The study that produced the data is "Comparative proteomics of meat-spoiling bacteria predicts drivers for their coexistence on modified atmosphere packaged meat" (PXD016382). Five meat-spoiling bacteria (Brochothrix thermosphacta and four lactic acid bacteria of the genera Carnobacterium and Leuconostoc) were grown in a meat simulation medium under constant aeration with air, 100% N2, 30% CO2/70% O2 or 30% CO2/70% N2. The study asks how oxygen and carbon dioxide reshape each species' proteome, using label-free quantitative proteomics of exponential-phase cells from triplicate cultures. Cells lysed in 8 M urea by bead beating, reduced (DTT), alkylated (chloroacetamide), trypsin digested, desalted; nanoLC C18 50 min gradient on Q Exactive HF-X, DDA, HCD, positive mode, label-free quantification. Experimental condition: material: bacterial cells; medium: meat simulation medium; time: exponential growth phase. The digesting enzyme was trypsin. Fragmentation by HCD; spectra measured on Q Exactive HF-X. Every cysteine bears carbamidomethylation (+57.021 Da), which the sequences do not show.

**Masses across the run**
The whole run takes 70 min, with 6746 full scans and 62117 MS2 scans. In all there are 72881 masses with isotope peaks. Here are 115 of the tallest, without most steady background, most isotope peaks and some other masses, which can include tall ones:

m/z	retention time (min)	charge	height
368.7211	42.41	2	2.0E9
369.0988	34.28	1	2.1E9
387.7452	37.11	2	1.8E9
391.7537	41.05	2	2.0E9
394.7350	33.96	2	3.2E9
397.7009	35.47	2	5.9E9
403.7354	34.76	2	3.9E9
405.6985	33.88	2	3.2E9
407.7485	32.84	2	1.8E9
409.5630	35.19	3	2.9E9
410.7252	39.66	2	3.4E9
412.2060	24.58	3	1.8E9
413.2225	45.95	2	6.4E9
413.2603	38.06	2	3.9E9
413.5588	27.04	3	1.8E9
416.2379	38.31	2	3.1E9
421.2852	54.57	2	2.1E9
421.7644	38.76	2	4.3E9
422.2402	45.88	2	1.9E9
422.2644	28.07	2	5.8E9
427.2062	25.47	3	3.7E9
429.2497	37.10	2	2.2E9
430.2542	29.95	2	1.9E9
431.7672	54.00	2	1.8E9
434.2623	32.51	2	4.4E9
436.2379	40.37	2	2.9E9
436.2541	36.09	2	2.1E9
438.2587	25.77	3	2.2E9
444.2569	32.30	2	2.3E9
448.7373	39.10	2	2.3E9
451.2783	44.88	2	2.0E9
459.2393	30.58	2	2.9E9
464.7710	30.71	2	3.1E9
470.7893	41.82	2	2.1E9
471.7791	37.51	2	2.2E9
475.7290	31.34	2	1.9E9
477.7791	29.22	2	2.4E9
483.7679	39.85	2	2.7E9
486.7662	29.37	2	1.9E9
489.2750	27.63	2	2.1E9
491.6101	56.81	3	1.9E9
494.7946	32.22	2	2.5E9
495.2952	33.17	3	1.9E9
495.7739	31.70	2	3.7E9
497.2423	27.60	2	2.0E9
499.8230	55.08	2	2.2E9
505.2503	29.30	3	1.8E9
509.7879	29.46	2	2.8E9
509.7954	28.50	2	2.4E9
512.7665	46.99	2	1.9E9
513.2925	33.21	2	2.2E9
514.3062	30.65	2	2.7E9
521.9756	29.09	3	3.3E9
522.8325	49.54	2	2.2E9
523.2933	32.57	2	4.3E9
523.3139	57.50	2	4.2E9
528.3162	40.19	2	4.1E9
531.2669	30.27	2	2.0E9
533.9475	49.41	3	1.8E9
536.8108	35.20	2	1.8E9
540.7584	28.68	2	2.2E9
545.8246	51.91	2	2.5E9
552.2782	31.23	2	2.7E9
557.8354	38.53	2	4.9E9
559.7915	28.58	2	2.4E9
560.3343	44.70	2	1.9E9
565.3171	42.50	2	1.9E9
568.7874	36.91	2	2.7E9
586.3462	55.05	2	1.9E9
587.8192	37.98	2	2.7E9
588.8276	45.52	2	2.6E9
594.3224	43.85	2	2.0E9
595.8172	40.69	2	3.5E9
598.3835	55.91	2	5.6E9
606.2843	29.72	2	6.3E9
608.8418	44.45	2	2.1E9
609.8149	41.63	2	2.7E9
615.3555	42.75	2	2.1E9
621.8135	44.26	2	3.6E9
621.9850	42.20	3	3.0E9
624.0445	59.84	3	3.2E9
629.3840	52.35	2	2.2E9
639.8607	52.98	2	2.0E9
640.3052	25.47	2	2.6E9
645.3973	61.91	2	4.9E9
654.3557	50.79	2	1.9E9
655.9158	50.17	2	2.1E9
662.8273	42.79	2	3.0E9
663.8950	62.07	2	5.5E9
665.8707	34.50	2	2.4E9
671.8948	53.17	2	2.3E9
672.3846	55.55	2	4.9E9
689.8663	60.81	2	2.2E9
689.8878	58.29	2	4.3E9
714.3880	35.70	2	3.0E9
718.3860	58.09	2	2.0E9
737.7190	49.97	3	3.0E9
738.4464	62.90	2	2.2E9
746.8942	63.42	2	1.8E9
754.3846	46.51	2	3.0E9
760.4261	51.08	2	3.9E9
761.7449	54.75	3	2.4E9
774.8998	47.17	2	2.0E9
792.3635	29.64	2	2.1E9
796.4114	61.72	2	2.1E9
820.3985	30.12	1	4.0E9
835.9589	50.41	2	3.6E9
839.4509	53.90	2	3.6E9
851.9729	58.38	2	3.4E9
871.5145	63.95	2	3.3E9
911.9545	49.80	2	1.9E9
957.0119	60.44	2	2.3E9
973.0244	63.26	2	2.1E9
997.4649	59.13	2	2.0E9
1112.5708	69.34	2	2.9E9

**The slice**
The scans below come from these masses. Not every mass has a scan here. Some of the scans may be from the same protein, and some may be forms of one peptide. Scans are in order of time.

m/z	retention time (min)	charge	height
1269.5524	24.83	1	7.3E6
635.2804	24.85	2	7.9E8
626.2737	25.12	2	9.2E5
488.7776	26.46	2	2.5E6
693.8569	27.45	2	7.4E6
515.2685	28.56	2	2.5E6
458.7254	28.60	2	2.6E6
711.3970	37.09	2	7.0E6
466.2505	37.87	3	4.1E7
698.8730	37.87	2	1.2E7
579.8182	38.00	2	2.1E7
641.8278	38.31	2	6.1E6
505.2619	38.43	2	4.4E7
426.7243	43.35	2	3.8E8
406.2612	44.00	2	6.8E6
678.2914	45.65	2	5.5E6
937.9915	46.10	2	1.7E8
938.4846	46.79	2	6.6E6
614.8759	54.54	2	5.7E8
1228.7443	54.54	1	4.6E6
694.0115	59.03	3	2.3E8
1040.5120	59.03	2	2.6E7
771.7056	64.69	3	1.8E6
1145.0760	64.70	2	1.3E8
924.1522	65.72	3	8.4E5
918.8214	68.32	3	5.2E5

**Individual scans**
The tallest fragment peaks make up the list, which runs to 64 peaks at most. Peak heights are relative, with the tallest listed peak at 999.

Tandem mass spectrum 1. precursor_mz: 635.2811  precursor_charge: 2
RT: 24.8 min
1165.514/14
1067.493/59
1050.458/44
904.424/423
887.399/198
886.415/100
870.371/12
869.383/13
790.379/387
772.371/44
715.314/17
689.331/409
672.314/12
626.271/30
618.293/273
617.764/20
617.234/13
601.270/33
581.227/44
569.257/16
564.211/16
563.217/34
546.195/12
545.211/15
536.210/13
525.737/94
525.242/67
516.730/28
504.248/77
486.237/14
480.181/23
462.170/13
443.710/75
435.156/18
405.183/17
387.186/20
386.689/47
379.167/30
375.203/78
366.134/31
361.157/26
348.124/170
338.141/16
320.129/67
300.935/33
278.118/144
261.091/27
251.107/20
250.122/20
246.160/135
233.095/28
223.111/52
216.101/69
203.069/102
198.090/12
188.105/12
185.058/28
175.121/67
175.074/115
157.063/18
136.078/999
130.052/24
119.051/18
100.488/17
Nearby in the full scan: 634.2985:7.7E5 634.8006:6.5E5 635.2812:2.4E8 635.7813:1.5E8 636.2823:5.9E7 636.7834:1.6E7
Possible peptides: {"DSYNTANEEAR": 0.99}
Fragment annotation: 175.121 y1 +R; 246.160 y2 +A; 375.203 y3 +E; 504.248 y4 +E; 618.293 y5 +N; 689.331 y6 +A; 790.379 y7 +T; 904.424 y8 +N; 1067.493 y9 +Y; 203.069 b2 +DS; 366.134 b3 +Y; 480.181 b4 +N; 581.227 b5 +T; 486.237 y4-H2O; 601.270 y5-NH3; 772.371 y7-H2O; 386.689 y7-H2O 2+; 886.415 y8-H2O; 887.399 y8-NH3; 443.710 y8-H2O 2+; 1050.458 y9-NH3; 525.242 y9-H2O 2+; 525.737 y9-NH3 2+; 569.257 y10-NH3 2+; 185.058 b2-H2O; 348.124 b3-H2O; 462.170 b4-H2O; 563.217 b5-H2O; 175.074 a2; 338.141 a3; 626.271 p-H2O 2+; 188.105 internal NT-CO; 198.090 internal NT-H2O; 216.101 internal NT; 223.111 internal SY-CO; 233.095 internal SY-H2O; 250.122 internal YN-CO; 251.107 internal SY; 278.118 internal YN; 361.157 internal YNT-H2O; 379.167 internal YNT; 136.078 imm Y

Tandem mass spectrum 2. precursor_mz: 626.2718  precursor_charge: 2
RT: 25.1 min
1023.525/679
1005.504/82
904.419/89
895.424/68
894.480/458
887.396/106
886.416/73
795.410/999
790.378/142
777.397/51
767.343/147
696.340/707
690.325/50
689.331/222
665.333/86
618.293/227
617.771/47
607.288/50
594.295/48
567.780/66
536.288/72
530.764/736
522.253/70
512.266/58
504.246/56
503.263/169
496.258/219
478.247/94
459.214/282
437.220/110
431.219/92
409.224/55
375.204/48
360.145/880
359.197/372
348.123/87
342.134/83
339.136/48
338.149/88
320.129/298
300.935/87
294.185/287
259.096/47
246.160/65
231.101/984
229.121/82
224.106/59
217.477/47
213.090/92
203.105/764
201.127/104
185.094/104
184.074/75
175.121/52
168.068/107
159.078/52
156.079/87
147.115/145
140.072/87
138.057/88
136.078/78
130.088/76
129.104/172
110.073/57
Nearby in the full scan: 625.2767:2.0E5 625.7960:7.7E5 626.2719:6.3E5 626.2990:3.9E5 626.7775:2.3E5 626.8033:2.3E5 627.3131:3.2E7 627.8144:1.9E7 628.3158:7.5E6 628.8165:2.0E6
Possible peptides: {"D[Dehydrated]SYNTANEEAR": 0.20, "DS[Dehydrated]YNTANEEAR": 0.15}
Localization is not certain.
Fragment annotation (first sequence): 175.121 y1 +R; 246.160 y2 +A; 375.204 y3 +E; 504.246 y4 +E; 618.293 y5 +N; 689.331 y6 +A; 790.378 y7 +T; 904.419 y8 +N; 348.123 b3 +D[Dehydrated]SY; 886.416 y8-H2O; 887.396 y8-NH3; 320.129 a3; 136.078 imm Y

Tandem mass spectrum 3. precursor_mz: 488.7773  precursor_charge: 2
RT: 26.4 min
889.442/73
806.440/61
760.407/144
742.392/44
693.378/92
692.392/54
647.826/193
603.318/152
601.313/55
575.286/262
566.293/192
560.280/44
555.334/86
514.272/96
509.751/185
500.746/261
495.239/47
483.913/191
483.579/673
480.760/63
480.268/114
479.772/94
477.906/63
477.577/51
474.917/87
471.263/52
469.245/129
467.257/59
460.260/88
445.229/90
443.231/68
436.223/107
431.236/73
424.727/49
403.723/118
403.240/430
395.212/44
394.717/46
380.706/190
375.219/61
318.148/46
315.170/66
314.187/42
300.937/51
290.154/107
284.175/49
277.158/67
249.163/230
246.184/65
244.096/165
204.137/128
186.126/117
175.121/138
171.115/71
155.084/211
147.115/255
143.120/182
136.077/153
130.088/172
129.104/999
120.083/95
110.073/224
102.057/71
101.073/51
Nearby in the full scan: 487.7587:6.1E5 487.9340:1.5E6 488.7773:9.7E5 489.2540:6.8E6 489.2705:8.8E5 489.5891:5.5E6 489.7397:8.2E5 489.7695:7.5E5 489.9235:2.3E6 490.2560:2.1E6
Possible peptides: {"GINHSIAHK": 0.65, "GINHSLAHK": 0.25}
The I/L forms fit the peaks equally well.
Fragment annotation (first sequence): 147.115 y1 +K; 284.175 y2 +H; 555.334 y5 +SIA; 692.392 y6 +H; 806.440 y7 +N; 403.723 y7 2+; 171.115 b2 +GI; 693.378 b7; 129.104 y1-H2O; 130.088 y1-NH3; 394.717 y7-H2O 2+; 395.212 y7-NH3 2+; 143.120 a2; 479.772 p-H2O 2+; 480.268 p-NH3 2+; 110.073 imm H

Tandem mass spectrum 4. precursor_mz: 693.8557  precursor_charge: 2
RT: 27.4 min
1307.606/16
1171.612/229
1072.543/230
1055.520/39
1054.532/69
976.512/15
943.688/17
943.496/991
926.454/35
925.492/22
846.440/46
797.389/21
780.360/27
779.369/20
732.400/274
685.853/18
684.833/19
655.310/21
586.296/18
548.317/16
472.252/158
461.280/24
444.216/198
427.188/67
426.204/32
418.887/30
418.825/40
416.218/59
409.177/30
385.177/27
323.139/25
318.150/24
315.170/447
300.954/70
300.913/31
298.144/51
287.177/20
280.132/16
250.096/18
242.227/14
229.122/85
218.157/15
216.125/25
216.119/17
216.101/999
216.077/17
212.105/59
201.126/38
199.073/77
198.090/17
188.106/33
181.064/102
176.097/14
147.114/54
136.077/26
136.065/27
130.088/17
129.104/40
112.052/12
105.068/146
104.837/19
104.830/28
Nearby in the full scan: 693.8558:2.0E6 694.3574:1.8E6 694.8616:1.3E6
Possible peptides: {"SQVEPNPSSNTVK": 0.99}
Fragment annotation: 147.114 y1 +K; 461.280 y4 +NTV; 548.317 y5 +S; 732.400 y7 +PS; 846.440 y8 +N; 943.496 y9 +P; 472.252 y9 2+; 1072.543 y10 +E; 1171.612 y11 +V; 216.101 b2 +SQ; 315.170 b3 +V; 444.216 b4 +E; 655.310 b6 +PN; 129.104 y1-H2O; 130.088 y1-NH3; 925.492 y9-H2O; 1054.532 y10-H2O; 1055.520 y10-NH3; 198.090 b2-H2O; 199.073 b2-NH3; 298.144 b3-NH3; 426.204 b4-H2O; 427.188 b4-NH3; 188.106 a2; 287.177 a3; 416.218 a4; 201.126 internal TV; 212.105 internal PN; 229.122 internal VE

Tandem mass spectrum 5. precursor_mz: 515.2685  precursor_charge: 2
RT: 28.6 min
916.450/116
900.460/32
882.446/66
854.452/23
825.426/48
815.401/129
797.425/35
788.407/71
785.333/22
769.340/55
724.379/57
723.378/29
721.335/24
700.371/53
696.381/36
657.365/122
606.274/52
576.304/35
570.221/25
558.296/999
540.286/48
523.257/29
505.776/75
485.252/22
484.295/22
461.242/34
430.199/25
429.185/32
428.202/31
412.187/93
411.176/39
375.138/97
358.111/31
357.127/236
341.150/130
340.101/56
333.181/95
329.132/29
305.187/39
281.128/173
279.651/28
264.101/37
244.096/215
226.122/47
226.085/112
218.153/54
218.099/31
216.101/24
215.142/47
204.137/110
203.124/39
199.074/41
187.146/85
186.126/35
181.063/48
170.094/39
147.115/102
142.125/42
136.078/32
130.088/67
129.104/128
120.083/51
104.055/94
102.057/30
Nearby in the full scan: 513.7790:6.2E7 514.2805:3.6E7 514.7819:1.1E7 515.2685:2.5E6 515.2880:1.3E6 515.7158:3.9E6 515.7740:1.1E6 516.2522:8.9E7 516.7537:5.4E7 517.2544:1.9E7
Possible peptides: {"ITDSETHVK": 0.85}
Fragment annotation: 147.115 y1 +K; 484.295 y4 +THV; 700.371 y6 +SE; 815.401 y7 +D; 916.450 y8 +T; 215.142 b2 +IT; 129.104 y1-H2O; 130.088 y1-NH3; 187.146 a2; 102.057 imm E

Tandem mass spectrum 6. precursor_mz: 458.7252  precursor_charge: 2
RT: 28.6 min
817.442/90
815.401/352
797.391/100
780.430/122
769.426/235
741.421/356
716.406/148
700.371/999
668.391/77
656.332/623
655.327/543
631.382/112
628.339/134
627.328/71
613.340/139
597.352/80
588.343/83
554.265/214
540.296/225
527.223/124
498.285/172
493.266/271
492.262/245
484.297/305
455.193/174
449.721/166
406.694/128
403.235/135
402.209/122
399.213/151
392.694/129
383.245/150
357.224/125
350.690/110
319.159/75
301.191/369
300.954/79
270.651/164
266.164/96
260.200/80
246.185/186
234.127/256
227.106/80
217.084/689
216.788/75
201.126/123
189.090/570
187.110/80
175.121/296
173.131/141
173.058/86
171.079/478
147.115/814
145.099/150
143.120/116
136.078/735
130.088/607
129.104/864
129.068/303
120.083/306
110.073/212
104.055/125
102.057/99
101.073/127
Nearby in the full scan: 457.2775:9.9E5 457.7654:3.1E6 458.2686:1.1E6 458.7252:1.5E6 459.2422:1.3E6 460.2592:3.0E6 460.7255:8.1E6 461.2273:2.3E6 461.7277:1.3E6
Against scan 5, this peptide measures about 113.09 Da lighter. Recurring here: scan 5's y1, y4, y6 and y7.
Possible peptides: {"TDSETHVK": 0.90}
Fragment annotation: 147.115 y1 +K; 246.185 y2 +V; 383.245 y3 +H; 484.297 y4 +T; 613.340 y5 +E; 700.371 y6 +S; 350.690 y6 2+; 815.401 y7 +D; 217.084 b2 +TD; 129.104 y1-H2O; 130.088 y1-NH3; 797.391 y7-H2O; 189.090 a2; 449.721 p-H2O 2+; 455.193 internal SETH; 102.057 imm E; 110.073 imm H

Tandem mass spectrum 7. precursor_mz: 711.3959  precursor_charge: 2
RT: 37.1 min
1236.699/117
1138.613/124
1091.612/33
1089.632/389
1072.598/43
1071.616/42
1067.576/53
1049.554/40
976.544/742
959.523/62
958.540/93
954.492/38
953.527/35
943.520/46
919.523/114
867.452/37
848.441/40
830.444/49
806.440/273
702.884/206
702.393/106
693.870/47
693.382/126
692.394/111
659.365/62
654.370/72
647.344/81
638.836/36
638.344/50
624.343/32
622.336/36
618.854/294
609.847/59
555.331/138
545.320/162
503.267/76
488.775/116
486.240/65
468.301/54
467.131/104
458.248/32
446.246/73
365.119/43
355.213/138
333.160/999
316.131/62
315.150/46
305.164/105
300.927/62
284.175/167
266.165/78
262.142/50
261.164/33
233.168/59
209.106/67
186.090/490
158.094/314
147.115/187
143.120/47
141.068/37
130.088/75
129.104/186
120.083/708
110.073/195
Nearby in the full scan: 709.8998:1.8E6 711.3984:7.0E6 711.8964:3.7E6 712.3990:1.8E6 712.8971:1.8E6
Possible peptides: {"NAFLGINHSIAHK": 0.70, "NAFLGINHSLAHK": 0.30}
The I/L forms fit the peaks equally well.
Fragment annotation (first sequence): 147.115 y1 +K; 284.175 y2 +H; 355.213 y3 +A; 468.301 y4 +I; 555.331 y5 +S; 692.394 y6 +H; 806.440 y7 +N; 919.523 y8 +I; 976.544 y9 +G; 488.775 y9 2+; 1089.632 y10 +L; 545.320 y10 2+; 1236.699 y11 +F; 618.854 y11 2+; 654.370 y12 2+ +A; 186.090 b2 +NA; 333.160 b3 +F; 446.246 b4 +L; 503.267 b5 +G; 867.452 b8 +INH; 954.492 b9 +S; 1067.576 b10 +I; 1138.613 b11 +A; 638.344 b12 2+ +H; 129.104 y1-H2O; 130.088 y1-NH3; 266.165 y2-H2O; 958.540 y9-H2O; 959.523 y9-NH3; 1071.616 y10-H2O; 1072.598 y10-NH3; 609.847 y11-H2O 2+; 315.150 b3-H2O; 316.131 b3-NH3; 486.240 b5-NH3; 1049.554 b10-H2O; 158.094 a2; 305.164 a3; 702.393 p-H2O 2+; 702.884 p-NH3 2+; 209.106 internal AH; 233.168 internal FL-CO; 261.164 internal FL; 110.073 imm H; 120.083 imm F

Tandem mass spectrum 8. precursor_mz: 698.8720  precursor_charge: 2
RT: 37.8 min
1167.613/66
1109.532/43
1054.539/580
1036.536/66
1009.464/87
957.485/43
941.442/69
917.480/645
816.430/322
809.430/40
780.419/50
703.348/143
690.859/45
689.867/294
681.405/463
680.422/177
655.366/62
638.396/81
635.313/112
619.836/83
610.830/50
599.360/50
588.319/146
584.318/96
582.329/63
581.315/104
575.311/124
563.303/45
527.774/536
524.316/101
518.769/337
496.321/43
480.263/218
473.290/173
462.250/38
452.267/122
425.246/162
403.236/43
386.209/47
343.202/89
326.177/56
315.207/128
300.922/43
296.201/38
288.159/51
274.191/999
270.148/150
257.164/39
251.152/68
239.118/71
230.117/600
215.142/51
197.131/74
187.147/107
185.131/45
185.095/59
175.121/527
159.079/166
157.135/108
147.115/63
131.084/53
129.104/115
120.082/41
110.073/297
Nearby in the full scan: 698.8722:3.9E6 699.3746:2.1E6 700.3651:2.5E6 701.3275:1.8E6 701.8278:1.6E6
Possible peptides: {"SAAIHTLDDNLAR": 0.99}
Fragment annotation: 175.121 y1 +R; 473.290 y4 +NLA; 588.319 y5 +D; 703.348 y6 +D; 816.430 y7 +L; 917.480 y8 +T; 1054.539 y9 +H; 527.774 y9 2+; 584.318 y10 2+ +I; 619.836 y11 2+ +A; 159.079 b2 +SA; 230.117 b3 +A; 343.202 b4 +I; 480.263 b5 +H; 581.315 b6 +T; 809.430 b8 +LD; 1036.536 y9-H2O; 518.769 y9-H2O 2+; 575.311 y10-H2O 2+; 610.830 y11-H2O 2+; 462.250 b5-H2O; 563.303 b6-H2O; 131.084 a2; 315.207 a4; 452.267 a5; 689.867 p-H2O 2+; 157.135 internal AI-CO; 185.131 internal AI; 187.147 internal TL-CO; 197.131 internal TL-H2O; 215.142 internal TL; 239.118 internal HT; 251.152 internal IH; 110.073 imm H

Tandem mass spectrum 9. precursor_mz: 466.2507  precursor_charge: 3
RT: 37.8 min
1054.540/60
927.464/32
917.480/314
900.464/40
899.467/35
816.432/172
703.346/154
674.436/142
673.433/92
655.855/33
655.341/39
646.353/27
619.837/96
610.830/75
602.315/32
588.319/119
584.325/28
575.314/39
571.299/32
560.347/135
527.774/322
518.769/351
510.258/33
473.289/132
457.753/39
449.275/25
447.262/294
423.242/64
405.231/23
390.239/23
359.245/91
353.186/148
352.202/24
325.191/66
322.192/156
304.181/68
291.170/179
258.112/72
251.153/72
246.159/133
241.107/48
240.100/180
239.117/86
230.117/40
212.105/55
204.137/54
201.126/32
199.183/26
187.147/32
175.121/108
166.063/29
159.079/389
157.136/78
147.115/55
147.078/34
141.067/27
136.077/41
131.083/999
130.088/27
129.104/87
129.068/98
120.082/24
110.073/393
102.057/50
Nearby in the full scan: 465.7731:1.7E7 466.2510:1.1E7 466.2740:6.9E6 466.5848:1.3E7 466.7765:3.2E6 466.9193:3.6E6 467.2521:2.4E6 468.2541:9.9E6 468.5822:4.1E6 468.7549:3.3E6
Same neutral mass as scan 8, at another charge and at about the same time. The peaks in common include that scan's y4, y5, y6, y7, y8, y9, y9 2+ and y11 2+.
Possible peptides: {"SAAIHTLDDNLAR": 0.99}
Fragment annotation: 175.121 y1 +R; 246.159 y2 +A; 359.245 y3 +L; 473.289 y4 +N; 588.319 y5 +D; 703.346 y6 +D; 816.432 y7 +L; 917.480 y8 +T; 1054.540 y9 +H; 527.774 y9 2+; 619.837 y11 2+ +AI; 159.079 b2 +SA; 230.117 b3 +A; 899.467 y8-H2O; 518.769 y9-H2O 2+; 575.314 y10-H2O 2+; 610.830 y11-H2O 2+; 646.353 y12-H2O 2+; 141.067 b2-H2O; 212.105 b3-H2O; 325.191 b4-H2O; 131.083 a2; 239.117 internal HT; 251.153 internal IH; 322.192 internal AIH; 352.202 internal IHT; 423.242 internal AIHT; 110.073 imm H; 900.464 y8-H2O isotope

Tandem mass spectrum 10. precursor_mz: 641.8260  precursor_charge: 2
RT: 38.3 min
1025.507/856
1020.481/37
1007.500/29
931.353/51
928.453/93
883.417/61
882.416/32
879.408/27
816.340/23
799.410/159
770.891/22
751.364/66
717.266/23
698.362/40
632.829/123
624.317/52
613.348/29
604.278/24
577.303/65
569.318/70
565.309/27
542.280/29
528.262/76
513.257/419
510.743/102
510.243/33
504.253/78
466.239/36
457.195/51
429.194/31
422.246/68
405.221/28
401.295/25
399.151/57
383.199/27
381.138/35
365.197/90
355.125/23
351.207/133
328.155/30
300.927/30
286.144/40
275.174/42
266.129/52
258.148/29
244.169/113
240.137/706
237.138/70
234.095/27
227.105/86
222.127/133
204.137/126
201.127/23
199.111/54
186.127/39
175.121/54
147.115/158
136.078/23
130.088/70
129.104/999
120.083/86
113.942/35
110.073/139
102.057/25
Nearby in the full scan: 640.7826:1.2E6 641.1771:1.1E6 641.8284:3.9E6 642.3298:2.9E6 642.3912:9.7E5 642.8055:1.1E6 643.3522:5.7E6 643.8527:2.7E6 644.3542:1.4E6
Possible peptides: {"EKPETEFFGAK": 0.98}
Fragment annotation: 147.115 y1 +K; 275.174 y3 +GA; 422.246 y4 +F; 569.318 y5 +F; 698.362 y6 +E; 799.410 y7 +T; 928.453 y8 +E; 1025.507 y9 +P; 513.257 y9 2+; 577.303 y10 2+ +K; 258.148 b2 +EK; 129.104 y1-H2O; 130.088 y1-NH3; 201.127 y2-NH3; 405.221 y4-NH3; 1007.500 y9-H2O; 504.253 y9-H2O 2+; 240.137 b2-H2O; 466.239 b4-H2O; 102.057 a1; 632.829 p-H2O 2+; 199.111 internal PE-CO; 227.105 internal PE; 328.155 internal PET; 457.195 internal PETE; 120.083 imm F

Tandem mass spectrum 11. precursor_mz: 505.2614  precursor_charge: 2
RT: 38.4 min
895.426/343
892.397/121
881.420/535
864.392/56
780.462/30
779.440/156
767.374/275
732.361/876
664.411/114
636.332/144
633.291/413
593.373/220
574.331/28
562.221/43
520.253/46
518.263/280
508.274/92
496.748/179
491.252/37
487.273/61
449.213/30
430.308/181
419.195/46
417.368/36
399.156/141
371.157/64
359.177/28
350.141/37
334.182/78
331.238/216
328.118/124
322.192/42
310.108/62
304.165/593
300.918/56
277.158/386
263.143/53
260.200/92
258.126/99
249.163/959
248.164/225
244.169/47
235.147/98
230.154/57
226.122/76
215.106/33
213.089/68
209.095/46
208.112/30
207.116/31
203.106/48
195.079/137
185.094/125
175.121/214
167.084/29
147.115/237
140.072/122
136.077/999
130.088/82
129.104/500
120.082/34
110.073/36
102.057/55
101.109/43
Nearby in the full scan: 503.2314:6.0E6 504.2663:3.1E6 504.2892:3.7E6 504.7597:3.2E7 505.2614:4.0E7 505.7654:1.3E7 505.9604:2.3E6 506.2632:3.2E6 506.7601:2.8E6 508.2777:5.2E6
Possible peptides: {"KNMQWFR": 0.99}
Fragment annotation: 175.121 y1 +R; 322.192 y2 +F; 508.274 y3 +W; 636.332 y4 +Q; 767.374 y5 +M; 881.420 y6 +N; 491.252 y3-NH3; 864.392 y6-NH3; 226.122 b2-NH3; 101.109 a1; 496.748 p-NH3 2+; 120.082 imm F
Probably mixed in: ETDAYVALK (2+, m/z 505.27): 147.115 y1; 260.200 y2; 331.238 y3; 430.308 y4; 593.373 y5; 664.411 y6; 779.440 y7

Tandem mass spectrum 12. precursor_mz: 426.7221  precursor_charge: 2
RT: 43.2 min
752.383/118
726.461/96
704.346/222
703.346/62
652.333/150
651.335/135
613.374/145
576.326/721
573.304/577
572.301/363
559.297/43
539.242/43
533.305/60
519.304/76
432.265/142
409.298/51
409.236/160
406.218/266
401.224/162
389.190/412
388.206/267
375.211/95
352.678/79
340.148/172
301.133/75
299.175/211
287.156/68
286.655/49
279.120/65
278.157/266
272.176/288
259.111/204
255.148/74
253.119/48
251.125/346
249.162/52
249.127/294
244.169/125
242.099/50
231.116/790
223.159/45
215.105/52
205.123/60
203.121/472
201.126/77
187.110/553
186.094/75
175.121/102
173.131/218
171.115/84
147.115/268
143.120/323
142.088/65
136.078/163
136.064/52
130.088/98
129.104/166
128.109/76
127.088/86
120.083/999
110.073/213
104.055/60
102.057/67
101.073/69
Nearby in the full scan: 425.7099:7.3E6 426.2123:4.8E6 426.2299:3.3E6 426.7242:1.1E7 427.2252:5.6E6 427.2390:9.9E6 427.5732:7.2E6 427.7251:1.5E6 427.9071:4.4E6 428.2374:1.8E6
Possible peptides: {"EFGIQMK": 0.99}
Fragment annotation: 147.115 y1 +K; 278.157 y2 +M; 406.218 y3 +Q; 519.304 y4 +I; 576.326 y5 +G; 129.104 y1-H2O; 130.088 y1-NH3; 388.206 y3-H2O; 389.190 y3-NH3; 559.297 y5-NH3; 259.111 b2-H2O; 102.057 a1; 249.127 a2; 299.175 internal GIQ; 101.073 imm Q; 104.055 imm M; 120.083 imm F

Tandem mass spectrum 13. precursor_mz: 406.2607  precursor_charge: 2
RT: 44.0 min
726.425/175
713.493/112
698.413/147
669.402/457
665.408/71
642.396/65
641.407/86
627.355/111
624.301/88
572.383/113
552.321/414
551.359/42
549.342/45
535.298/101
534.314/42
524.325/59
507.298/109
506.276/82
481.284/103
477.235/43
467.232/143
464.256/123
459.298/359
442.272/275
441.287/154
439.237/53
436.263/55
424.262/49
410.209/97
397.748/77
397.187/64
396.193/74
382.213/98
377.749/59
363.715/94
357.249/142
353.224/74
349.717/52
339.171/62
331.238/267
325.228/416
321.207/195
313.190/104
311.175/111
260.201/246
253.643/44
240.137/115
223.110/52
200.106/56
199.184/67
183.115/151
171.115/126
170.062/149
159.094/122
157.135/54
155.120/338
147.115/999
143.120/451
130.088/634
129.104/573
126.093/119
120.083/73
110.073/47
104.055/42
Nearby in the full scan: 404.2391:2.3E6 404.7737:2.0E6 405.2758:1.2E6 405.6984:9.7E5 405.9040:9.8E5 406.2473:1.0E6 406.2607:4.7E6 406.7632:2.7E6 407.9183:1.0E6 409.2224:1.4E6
Possible peptides: {"GLS[Dehydrated]LQAIK": 0.90}
Fragment annotation: 147.115 y1 +K; 260.201 y2 +I; 331.238 y3 +A; 459.298 y4 +Q; 572.383 y5 +L; 641.407 y6 +S[Dehydrated]; 321.207 y6 2+; 377.749 y7 2+ +L; 171.115 b2 +GL; 240.137 b3 +S[Dehydrated]; 353.224 b4 +L; 481.284 b5 +Q; 552.321 b6 +A; 665.408 b7 +I; 129.104 y1-H2O; 130.088 y1-NH3; 441.287 y4-H2O; 442.272 y4-NH3; 464.256 b5-NH3; 534.314 b6-H2O; 535.298 b6-NH3; 143.120 a2; 325.228 a4; 524.325 a6; 397.748 p-NH3 2+; 155.120 internal LS[Dehydrated]-CO; 183.115 internal LS[Dehydrated]; 200.106 internal QA; 311.175 internal S[Dehydrated]LQ; 313.190 internal LQA; 382.213 internal S[Dehydrated]LQA; 424.262 internal LS[Dehydrated]LQ

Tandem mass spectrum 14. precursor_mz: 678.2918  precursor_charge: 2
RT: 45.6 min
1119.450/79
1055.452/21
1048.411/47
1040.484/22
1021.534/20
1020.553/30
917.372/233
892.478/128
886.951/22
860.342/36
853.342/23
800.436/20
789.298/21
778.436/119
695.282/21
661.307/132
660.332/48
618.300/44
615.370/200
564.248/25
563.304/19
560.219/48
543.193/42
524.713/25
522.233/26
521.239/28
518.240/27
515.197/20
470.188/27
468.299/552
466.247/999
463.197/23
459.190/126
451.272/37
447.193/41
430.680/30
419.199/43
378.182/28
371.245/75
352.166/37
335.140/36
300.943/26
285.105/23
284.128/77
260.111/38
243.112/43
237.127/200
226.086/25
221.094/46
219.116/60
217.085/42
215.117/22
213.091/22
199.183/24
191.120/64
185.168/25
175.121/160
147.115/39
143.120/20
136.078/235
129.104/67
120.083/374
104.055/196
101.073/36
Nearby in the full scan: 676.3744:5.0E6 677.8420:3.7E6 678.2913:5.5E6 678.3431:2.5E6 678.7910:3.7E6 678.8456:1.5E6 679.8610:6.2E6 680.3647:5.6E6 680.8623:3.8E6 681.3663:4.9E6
Possible peptides: {"M[Oxidation]HNASTMAGMAFA": 0.95}
Fragment annotation: 237.127 y2 +FA; 285.105 b2 +M[Oxidation]H; 470.188 b4 +NA; 860.342 b8; 430.680 b8 2+; 917.372 b9 +G; 459.190 b9 2+; 1048.411 b10 +M; 524.713 b10 2+; 1119.450 b11 +A; 219.116 y2-H2O; 1055.452 b11-CH4SO; 260.111 internal MAG; 104.055 imm M; 120.083 imm F

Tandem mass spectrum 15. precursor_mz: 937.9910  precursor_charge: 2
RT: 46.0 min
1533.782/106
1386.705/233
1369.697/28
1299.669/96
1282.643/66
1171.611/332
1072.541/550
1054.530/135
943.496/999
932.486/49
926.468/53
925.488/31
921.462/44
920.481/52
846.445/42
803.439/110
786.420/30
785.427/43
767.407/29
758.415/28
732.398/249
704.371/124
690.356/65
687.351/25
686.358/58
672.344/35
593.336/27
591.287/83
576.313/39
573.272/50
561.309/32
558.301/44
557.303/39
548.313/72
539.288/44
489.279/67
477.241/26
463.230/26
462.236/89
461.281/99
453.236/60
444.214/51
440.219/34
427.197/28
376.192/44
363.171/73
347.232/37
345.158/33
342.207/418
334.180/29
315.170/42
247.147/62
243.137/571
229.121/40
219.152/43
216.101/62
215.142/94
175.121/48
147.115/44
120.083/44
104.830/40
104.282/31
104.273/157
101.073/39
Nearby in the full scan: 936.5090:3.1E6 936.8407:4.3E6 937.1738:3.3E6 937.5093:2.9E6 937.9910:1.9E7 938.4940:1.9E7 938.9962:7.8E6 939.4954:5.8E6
Relative to scan 4, this peptide measures about 488.27 Da heavier. The peaks in common include scan 4's y1, y4, y5, y7, y8, y9, y10 and y11. Moved by the same mass: that scan's b2 to 704.371 (b6 here), b3 to 803.439 (b7 here), b4 to 932.486 (b8 here).
Possible peptides: {"IEVFSQVEPNPSSNTVK": 0.99}
Fragment annotation: 147.115 y1 +K; 347.232 y3 +TV; 461.281 y4 +N; 548.313 y5 +S; 732.398 y7 +PS; 846.445 y8 +N; 943.496 y9 +P; 1072.541 y10 +E; 1171.611 y11 +V; 1299.669 y12 +Q; 1386.705 y13 +S; 1533.782 y14 +F; 243.137 b2 +IE; 342.207 b3 +V; 489.279 b4 +F; 576.313 b5 +S; 704.371 b6 +Q; 803.439 b7 +V; 932.486 b8 +E; 925.488 y9-H2O; 926.468 y9-NH3; 1054.530 y10-H2O; 1282.643 y12-NH3; 558.301 b5-H2O; 686.358 b6-H2O; 687.351 b6-NH3; 785.427 b7-H2O; 786.420 b7-NH3; 215.142 a2; 216.101 internal SQ; 219.152 internal VF-CO; 229.121 internal EV; 247.147 internal VF; 315.170 internal SQV; 334.180 internal VFS; 345.158 internal FSQ-H2O; 363.171 internal FSQ; 376.192 internal EVF; 440.219 internal VEPN; 444.214 internal SQVE; 101.073 imm Q; 120.083 imm F

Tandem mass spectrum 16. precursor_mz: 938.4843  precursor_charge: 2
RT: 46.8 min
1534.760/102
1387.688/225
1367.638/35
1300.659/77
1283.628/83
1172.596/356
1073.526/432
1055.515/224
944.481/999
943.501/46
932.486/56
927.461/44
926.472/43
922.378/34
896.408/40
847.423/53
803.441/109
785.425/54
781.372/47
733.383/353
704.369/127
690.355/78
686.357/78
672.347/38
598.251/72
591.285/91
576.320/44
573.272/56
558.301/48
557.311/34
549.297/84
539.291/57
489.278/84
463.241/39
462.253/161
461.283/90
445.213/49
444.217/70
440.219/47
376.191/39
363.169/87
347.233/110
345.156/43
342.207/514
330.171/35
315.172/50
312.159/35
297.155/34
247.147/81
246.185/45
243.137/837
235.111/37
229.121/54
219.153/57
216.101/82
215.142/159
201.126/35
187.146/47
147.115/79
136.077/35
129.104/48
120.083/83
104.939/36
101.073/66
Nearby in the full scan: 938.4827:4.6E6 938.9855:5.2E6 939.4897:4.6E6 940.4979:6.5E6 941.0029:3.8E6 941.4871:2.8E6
Relative to scan 15, this peptide measures about 0.99 Da heavier. Shared peaks include that scan's b2, b3, b4, b6, b7, b8, y1 and y3. Shifted by that mass: scan 15's y5 to 549.297, y7 to 733.383, y8 to 847.423, y9 to 944.481, y10 to 1073.526.
Possible peptides: {"IEVFSQVEPNPSSN[Deamidated]TVK": 0.95}
Fragment annotation: 147.115 y1 +K; 246.185 y2 +V; 347.233 y3 +T; 549.297 y5 +SN[Deamidated]; 733.383 y7 +PS; 847.423 y8 +N; 944.481 y9 +P; 1073.526 y10 +E; 1172.596 y11 +V; 1300.659 y12 +Q; 1387.688 y13 +S; 1534.760 y14 +F; 243.137 b2 +IE; 342.207 b3 +V; 489.278 b4 +F; 704.369 b6 +SQ; 803.441 b7 +V; 932.486 b8 +E; 129.104 y1-H2O; 926.472 y9-H2O; 927.461 y9-NH3; 1055.515 y10-H2O; 1283.628 y12-NH3; 558.301 b5-H2O; 686.357 b6-H2O; 785.425 b7-H2O; 215.142 a2; 461.283 a4; 201.126 internal TV; 216.101 internal SQ; 219.153 internal VF-CO; 229.121 internal EV; 235.111 internal FS; 247.147 internal VF; 315.172 internal SQV; 363.169 internal FSQ; 376.191 internal EVF; 440.219 internal VEPN; 444.217 internal SQVE; 598.251 internal PNPSSN[Deamidated]; 101.073 imm Q; 120.083 imm F

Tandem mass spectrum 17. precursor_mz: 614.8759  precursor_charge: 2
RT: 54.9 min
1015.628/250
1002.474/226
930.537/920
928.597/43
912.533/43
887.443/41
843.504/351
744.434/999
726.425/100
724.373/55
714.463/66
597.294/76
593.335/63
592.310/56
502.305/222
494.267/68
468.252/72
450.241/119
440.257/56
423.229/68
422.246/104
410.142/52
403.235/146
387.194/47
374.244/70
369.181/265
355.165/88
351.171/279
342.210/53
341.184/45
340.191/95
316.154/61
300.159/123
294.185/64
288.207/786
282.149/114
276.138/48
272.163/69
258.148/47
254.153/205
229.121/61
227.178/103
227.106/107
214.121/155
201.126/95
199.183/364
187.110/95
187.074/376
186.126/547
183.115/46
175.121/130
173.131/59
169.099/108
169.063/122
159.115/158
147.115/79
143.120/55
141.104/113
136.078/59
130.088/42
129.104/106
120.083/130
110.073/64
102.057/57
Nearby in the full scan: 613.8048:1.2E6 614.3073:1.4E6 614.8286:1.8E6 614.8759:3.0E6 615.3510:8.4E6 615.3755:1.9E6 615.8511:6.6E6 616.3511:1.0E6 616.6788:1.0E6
Possible peptides: {"NVSTINLLNIK": 0.90}
Fragment annotation: 147.115 y1 +K; 374.244 y3 +NI; 714.463 y6 +NLL; 928.597 y8 +TI; 1015.628 y9 +S; 214.121 b2 +NV; 129.104 y1-H2O; 130.088 y1-NH3; 186.126 a2
Probably mixed in: EGISVEIVDLR (2+, m/z 615.35): 175.121 y1; 187.074 b2; 288.207 y2; 300.159 b3; 387.194 b4; 403.235 y3; 502.305 y4; 744.434 y6; 843.504 y7; 930.537 y8

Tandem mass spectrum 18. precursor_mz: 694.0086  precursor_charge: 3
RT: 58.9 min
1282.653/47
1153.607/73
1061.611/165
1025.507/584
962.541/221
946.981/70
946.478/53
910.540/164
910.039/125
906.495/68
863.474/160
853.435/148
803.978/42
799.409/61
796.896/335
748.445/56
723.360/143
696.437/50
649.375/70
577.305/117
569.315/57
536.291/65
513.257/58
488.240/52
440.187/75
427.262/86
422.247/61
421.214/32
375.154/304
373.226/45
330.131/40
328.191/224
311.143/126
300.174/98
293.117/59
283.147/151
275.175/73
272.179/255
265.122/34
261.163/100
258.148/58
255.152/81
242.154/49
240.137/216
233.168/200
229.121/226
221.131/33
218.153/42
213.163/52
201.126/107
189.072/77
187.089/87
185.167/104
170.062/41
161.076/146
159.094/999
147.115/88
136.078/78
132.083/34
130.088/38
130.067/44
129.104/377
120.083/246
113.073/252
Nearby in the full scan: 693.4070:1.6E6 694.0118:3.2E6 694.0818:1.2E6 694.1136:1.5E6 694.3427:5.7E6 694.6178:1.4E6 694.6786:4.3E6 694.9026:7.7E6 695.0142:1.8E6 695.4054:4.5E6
Against scan 10, this peptide measures about 797.37 Da heavier. Recurring here: that scan's y1, y3, y4, y5, y7, y9, y9 2+ and y10 2+.
Possible peptides: {"GMWLFYEKPETEFFGAK": 0.99}
Fragment annotation: 147.115 y1 +K; 218.153 y2 +A; 275.175 y3 +G; 422.247 y4 +F; 569.315 y5 +F; 799.409 y7 +TE; 1025.507 y9 +PE; 513.257 y9 2+; 1153.607 y10 +K; 577.305 y10 2+; 1282.653 y11 +E; 723.360 y12 2+ +Y; 796.896 y13 2+ +F; 853.435 y14 2+ +L; 946.478 y15 2+ +W; 189.072 b2 +GM; 375.154 b3 +W; 488.240 b4 +L; 129.104 y1-H2O; 130.088 y1-NH3; 201.126 y2-NH3; 258.148 y3-NH3; 161.076 a2; 233.168 internal LF-CO; 261.163 internal LF; 265.122 internal YE-CO; 272.179 internal WL-CO; 283.147 internal FY-CO; 293.117 internal YE; 300.174 internal WL; 311.143 internal FY; 421.214 internal YEK; 440.187 internal FYE; 120.083 imm F; 136.078 imm Y; 159.094 imm W; 946.981 y15 2+ isotope
Probably mixed in: DLVVVDVIYTPR (2+, m/z 694.90): 229.121 b2; 328.191 b3; 373.226 y3; 427.262 b4; 536.291 y4; 649.375 y5; 748.445 y6; 863.474 y7; 962.541 y8; 1061.611 y9

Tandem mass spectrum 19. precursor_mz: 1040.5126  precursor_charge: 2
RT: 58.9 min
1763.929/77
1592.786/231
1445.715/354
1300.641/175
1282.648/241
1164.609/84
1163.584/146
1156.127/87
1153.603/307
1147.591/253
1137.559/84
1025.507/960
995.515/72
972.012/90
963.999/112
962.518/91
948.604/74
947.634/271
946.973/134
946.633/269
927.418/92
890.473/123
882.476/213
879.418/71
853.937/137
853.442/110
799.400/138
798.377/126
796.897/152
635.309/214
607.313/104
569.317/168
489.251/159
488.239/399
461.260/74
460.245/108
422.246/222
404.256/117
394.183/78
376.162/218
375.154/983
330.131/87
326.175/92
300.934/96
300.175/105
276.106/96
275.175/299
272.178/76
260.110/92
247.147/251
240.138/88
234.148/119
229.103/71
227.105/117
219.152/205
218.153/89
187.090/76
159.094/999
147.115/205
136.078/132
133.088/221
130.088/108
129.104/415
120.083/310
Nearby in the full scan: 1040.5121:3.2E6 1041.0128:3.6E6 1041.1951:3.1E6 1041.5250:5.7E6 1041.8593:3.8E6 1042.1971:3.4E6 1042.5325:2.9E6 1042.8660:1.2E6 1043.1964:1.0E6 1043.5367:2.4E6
Same neutral mass as scan 18, at another charge and at about the same time. Recurring here: that scan's y3, y4, y5, y9, y10, y11, y13 2+ and y14 2+.
Possible peptides: {"GMWLFYEKPETEFFGAK": 0.99}
Fragment annotation: 147.115 y1 +K; 218.153 y2 +A; 275.175 y3 +G; 422.246 y4 +F; 569.317 y5 +F; 1025.507 y9; 1153.603 y10 +K; 1282.648 y11 +E; 1445.715 y12 +Y; 1592.786 y13 +F; 796.897 y13 2+; 853.442 y14 2+ +L; 375.154 b3 +GMW; 488.239 b4 +L; 635.309 b5 +F; 798.377 b6 +Y; 927.418 b7 +E; 129.104 y1-H2O; 130.088 y1-NH3; 460.245 a4; 607.313 a5; 227.105 internal PE; 272.178 internal WL-CO; 300.175 internal WL; 120.083 imm F; 136.078 imm Y; 159.094 imm W; 853.937 y14 2+ isotope

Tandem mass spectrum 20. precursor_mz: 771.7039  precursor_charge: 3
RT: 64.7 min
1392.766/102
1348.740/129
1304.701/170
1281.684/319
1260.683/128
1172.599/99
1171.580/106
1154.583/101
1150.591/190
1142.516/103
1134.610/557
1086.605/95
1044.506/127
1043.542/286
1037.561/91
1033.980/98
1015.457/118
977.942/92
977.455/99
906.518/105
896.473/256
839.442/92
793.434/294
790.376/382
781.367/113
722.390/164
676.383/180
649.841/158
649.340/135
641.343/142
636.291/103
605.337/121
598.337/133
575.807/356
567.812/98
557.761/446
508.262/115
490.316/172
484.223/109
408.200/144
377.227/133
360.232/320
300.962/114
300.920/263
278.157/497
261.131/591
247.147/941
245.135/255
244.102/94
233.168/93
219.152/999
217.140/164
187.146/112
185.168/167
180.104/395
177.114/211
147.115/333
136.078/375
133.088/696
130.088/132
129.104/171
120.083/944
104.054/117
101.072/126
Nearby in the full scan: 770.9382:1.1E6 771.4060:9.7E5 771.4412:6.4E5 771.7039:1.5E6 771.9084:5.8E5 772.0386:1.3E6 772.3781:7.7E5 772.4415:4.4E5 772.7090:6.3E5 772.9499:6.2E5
Possible peptides: {"VFLVCDPGMVQFGYADLVMK and an aluminium ion in place of three protons (+23.958 Da), position not fixed by the fragments": 0.90}
Fragment annotation: 147.115 y1 +K; 278.157 y2 +M; 377.227 y3 +V; 490.316 y4 +L; 605.337 y5 +D; 676.383 y6 +A; 839.442 y7 +Y; 896.473 y8 +G; 1043.542 y9 +F; 1171.580 y10 +Q; 977.455 y17 2+; 1033.980 y18 2+ +L; 247.147 b2 +VF; 360.232 b3 +L; 1142.516 b10; 129.104 y1-H2O; 130.088 y1-NH3; 261.131 y2-NH3; 1154.583 y10-NH3; 219.152 a2; 101.072 imm Q; 104.054 imm M; 120.083 imm F; 136.078 imm Y

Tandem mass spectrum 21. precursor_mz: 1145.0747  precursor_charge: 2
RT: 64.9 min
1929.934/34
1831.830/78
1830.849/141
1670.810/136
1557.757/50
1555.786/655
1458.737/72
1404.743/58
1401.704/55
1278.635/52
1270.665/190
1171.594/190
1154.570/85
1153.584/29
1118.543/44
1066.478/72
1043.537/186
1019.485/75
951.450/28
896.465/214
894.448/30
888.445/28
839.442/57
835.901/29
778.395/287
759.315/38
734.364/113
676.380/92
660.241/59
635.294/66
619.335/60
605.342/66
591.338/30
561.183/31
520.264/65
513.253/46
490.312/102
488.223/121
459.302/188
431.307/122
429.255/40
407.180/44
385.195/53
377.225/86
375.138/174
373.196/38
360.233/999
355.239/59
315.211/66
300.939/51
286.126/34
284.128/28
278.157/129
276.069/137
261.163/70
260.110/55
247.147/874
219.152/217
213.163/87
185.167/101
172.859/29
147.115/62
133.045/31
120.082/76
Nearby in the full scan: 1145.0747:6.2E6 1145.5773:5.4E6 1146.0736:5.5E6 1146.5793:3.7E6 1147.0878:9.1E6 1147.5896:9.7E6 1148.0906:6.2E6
Against scan 20, this peptide measures about 23.96 Da lighter. The peaks in common include scan 20's y3, y4, y5, y6, y7, y8, y9 and y10. Shifted by that mass: scan 20's b10 to 1118.543.
Possible peptides: {"VFLVCDPGMVQFGYADLVMK": 0.99}
Fragment annotation: 147.115 y1 +K; 278.157 y2 +M; 377.225 y3 +V; 490.312 y4 +L; 605.342 y5 +D; 676.380 y6 +A; 839.442 y7 +Y; 896.465 y8 +G; 1043.537 y9 +F; 1171.594 y10 +Q; 1270.665 y11 +V; 1401.704 y12 +M; 1458.737 y13 +G; 1555.786 y14 +P; 778.395 y14 2+; 1670.810 y15 +D; 835.901 y15 2+; 1830.849 y16 +C; 1929.934 y17 +V; 247.147 b2 +VF; 360.233 b3 +L; 459.302 b4 +V; 619.335 b5 +C; 734.364 b6 +D; 888.445 b8 +PG; 1019.485 b9 +M; 1118.543 b10 +V; 1153.584 y10-H2O; 1154.570 y10-NH3; 219.152 a2; 431.307 a4; 591.338 a5; 185.167 internal LV-CO; 213.163 internal LV; 260.110 internal VC; 261.163 internal FL; 276.069 internal CD; 286.126 internal PGM; 373.196 internal LVC; 375.138 internal VCD; 385.195 internal PGMV; 488.223 internal LVCD; 513.253 internal PGMVQ; 520.264 internal FLVC; 120.082 imm F; 133.045 imm C(cam)

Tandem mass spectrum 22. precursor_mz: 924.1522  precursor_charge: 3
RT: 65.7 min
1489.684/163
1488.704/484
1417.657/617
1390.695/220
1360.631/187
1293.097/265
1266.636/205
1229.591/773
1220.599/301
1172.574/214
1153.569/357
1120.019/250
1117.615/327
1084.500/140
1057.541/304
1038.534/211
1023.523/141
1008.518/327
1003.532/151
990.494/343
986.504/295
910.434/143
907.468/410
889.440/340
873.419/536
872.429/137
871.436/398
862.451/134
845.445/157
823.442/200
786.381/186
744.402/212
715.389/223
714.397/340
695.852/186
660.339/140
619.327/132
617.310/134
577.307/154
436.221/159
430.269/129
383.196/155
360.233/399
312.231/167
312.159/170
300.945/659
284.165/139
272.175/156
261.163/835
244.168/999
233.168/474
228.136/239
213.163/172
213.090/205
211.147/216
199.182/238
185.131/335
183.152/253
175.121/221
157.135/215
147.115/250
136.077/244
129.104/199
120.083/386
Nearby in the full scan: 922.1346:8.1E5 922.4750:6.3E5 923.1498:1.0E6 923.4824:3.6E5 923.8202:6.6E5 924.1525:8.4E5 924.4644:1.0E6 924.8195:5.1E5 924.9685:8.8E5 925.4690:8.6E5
Possible peptides: {"YPLADYALTPDVAIIDSQFVM[Oxidation]SVPK isolated at M+1": 0.99}
Fragment annotation: 147.115 y1 +K; 244.168 y2 +P; 430.269 y4 +SV; 577.307 y5 +M[Oxidation]; 823.442 y7 +FV; 1038.534 y9 +SQ; 1153.569 y10 +D; 1266.636 y11 +I; 907.468 b8; 1008.518 b9 +T; 1220.599 b11 +PD; 1390.695 b13 +VA; 129.104 y1-H2O; 889.440 b8-H2O; 990.494 b9-H2O; 284.165 internal SVP; 312.159 internal PDV; 383.196 internal PDVA; 120.083 imm F; 136.077 imm Y

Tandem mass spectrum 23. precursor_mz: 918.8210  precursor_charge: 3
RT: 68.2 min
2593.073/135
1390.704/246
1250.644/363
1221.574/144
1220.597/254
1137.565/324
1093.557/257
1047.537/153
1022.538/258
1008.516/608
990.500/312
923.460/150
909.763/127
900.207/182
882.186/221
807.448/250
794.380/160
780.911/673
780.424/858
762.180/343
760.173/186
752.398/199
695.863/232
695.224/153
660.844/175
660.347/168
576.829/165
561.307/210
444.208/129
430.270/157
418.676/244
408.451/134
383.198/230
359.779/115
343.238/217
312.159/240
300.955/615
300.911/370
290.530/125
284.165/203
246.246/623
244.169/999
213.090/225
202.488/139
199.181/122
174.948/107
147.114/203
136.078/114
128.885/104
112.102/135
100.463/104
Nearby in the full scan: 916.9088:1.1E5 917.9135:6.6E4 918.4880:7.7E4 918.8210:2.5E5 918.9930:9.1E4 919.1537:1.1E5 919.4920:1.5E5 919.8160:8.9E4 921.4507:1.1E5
Possible peptides: {"YPLADYALTPDVAIIDSQFVMSVPK isolated at M+1": 0.98}
Fragment annotation: 147.114 y1 +K; 244.169 y2 +P; 343.238 y3 +V; 430.270 y4 +S; 561.307 y5 +M; 807.448 y7 +FV; 1022.538 y9 +SQ; 1137.565 y10 +D; 1250.644 y11 +I; 794.380 b7; 1008.516 b9 +LT; 1220.597 b11 +PD; 1390.704 b13 +VA; 990.500 b9-H2O; 284.165 internal SVP; 312.159 internal PDV; 383.198 internal PDVA; 136.078 imm Y

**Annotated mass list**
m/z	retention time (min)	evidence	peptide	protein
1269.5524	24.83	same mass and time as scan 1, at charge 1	DSYNTANEEAR	Aldehyde-alcohol dehydrogenase (A0A2R8A1J6)
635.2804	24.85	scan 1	DSYNTANEEAR	Aldehyde-alcohol dehydrogenase (A0A2R8A1J6)
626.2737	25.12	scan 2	D[Dehydrated]SYNTANEEAR (only a guess)	Aldehyde-alcohol dehydrogenase (A0A2R8A1J6), if the peptide is right
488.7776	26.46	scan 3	GINHSIAHK (I or L uncertain)	Aldehyde-alcohol dehydrogenase (A0A2R8A1J6)
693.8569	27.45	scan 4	SQVEPNPSSNTVK	Aldehyde-alcohol dehydrogenase (A0A2R8A1J6)
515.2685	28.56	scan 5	ITDSETHVK	Aldehyde-alcohol dehydrogenase (A0A2R8A1J6)
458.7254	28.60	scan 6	TDSETHVK	Aldehyde-alcohol dehydrogenase (A0A2R8A1J6)
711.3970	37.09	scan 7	NAFLGINHSIAHK (I or L uncertain)	Aldehyde-alcohol dehydrogenase (A0A2R8A1J6)
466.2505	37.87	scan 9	SAAIHTLDDNLAR	Aldehyde-alcohol dehydrogenase (A0A2R8A1J6)
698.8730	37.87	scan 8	SAAIHTLDDNLAR	Aldehyde-alcohol dehydrogenase (A0A2R8A1J6)
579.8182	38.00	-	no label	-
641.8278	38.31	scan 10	EKPETEFFGAK	Aldehyde-alcohol dehydrogenase (A0A2R8A1J6)
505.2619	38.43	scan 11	KNMQWFR	Aldehyde-alcohol dehydrogenase (A0A2R8A1J6)
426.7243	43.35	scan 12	EFGIQMK	Aldehyde-alcohol dehydrogenase (A0A2R8A1J6)
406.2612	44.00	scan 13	GLS[Dehydrated]LQAIK	Aldehyde-alcohol dehydrogenase (A0A2R8A1J6)
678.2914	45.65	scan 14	M[Oxidation]HNASTMAGMAFA	Aldehyde-alcohol dehydrogenase (A0A2R8A1J6)
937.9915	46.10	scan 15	IEVFSQVEPNPSSNTVK	Aldehyde-alcohol dehydrogenase (A0A2R8A1J6)
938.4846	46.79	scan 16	IEVFSQVEPNPSSN[Deamidated]TVK	Aldehyde-alcohol dehydrogenase (A0A2R8A1J6)
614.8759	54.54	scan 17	NVSTINLLNIK	Aldehyde-alcohol dehydrogenase (A0A2R8A1J6)
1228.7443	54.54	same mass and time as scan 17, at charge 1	NVSTINLLNIK	Aldehyde-alcohol dehydrogenase (A0A2R8A1J6)
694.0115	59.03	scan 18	GMWLFYEKPETEFFGAK	Aldehyde-alcohol dehydrogenase (A0A2R8A1J6)
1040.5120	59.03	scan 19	GMWLFYEKPETEFFGAK	Aldehyde-alcohol dehydrogenase (A0A2R8A1J6)
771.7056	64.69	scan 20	VFLVCDPGMVQFGYADLVMK plus an aluminium ion in place of three protons (+23.958 Da), site not determined	Aldehyde-alcohol dehydrogenase (A0A2R8A1J6)
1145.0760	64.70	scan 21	VFLVCDPGMVQFGYADLVMK	Aldehyde-alcohol dehydrogenase (A0A2R8A1J6)
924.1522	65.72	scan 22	YPLADYALTPDVAIIDSQFVM[Oxidation]SVPK isolated at M+1	Aldehyde-alcohol dehydrogenase (A0A2R8A1J6)
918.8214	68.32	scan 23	YPLADYALTPDVAIIDSQFVMSVPK isolated at M+1	Aldehyde-alcohol dehydrogenase (A0A2R8A1J6)

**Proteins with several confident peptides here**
- Scans 1, 3, 4, 5, 6, 7, 8, 9, 10, 11, 12, 13, 14, 15, 16, 17, 18, 19, 20, 21, 22 and 23: 17 peptides of Aldehyde-alcohol dehydrogenase (CKN69_12380, A0A2R8A1J6). These scans cover residues 381-400, 441-451, 458-464, 488-507, 518-534, 562-578, 618-651, 680-687, 695-705 and 708-733 of its 867 residues. Scan 2 may belong here too.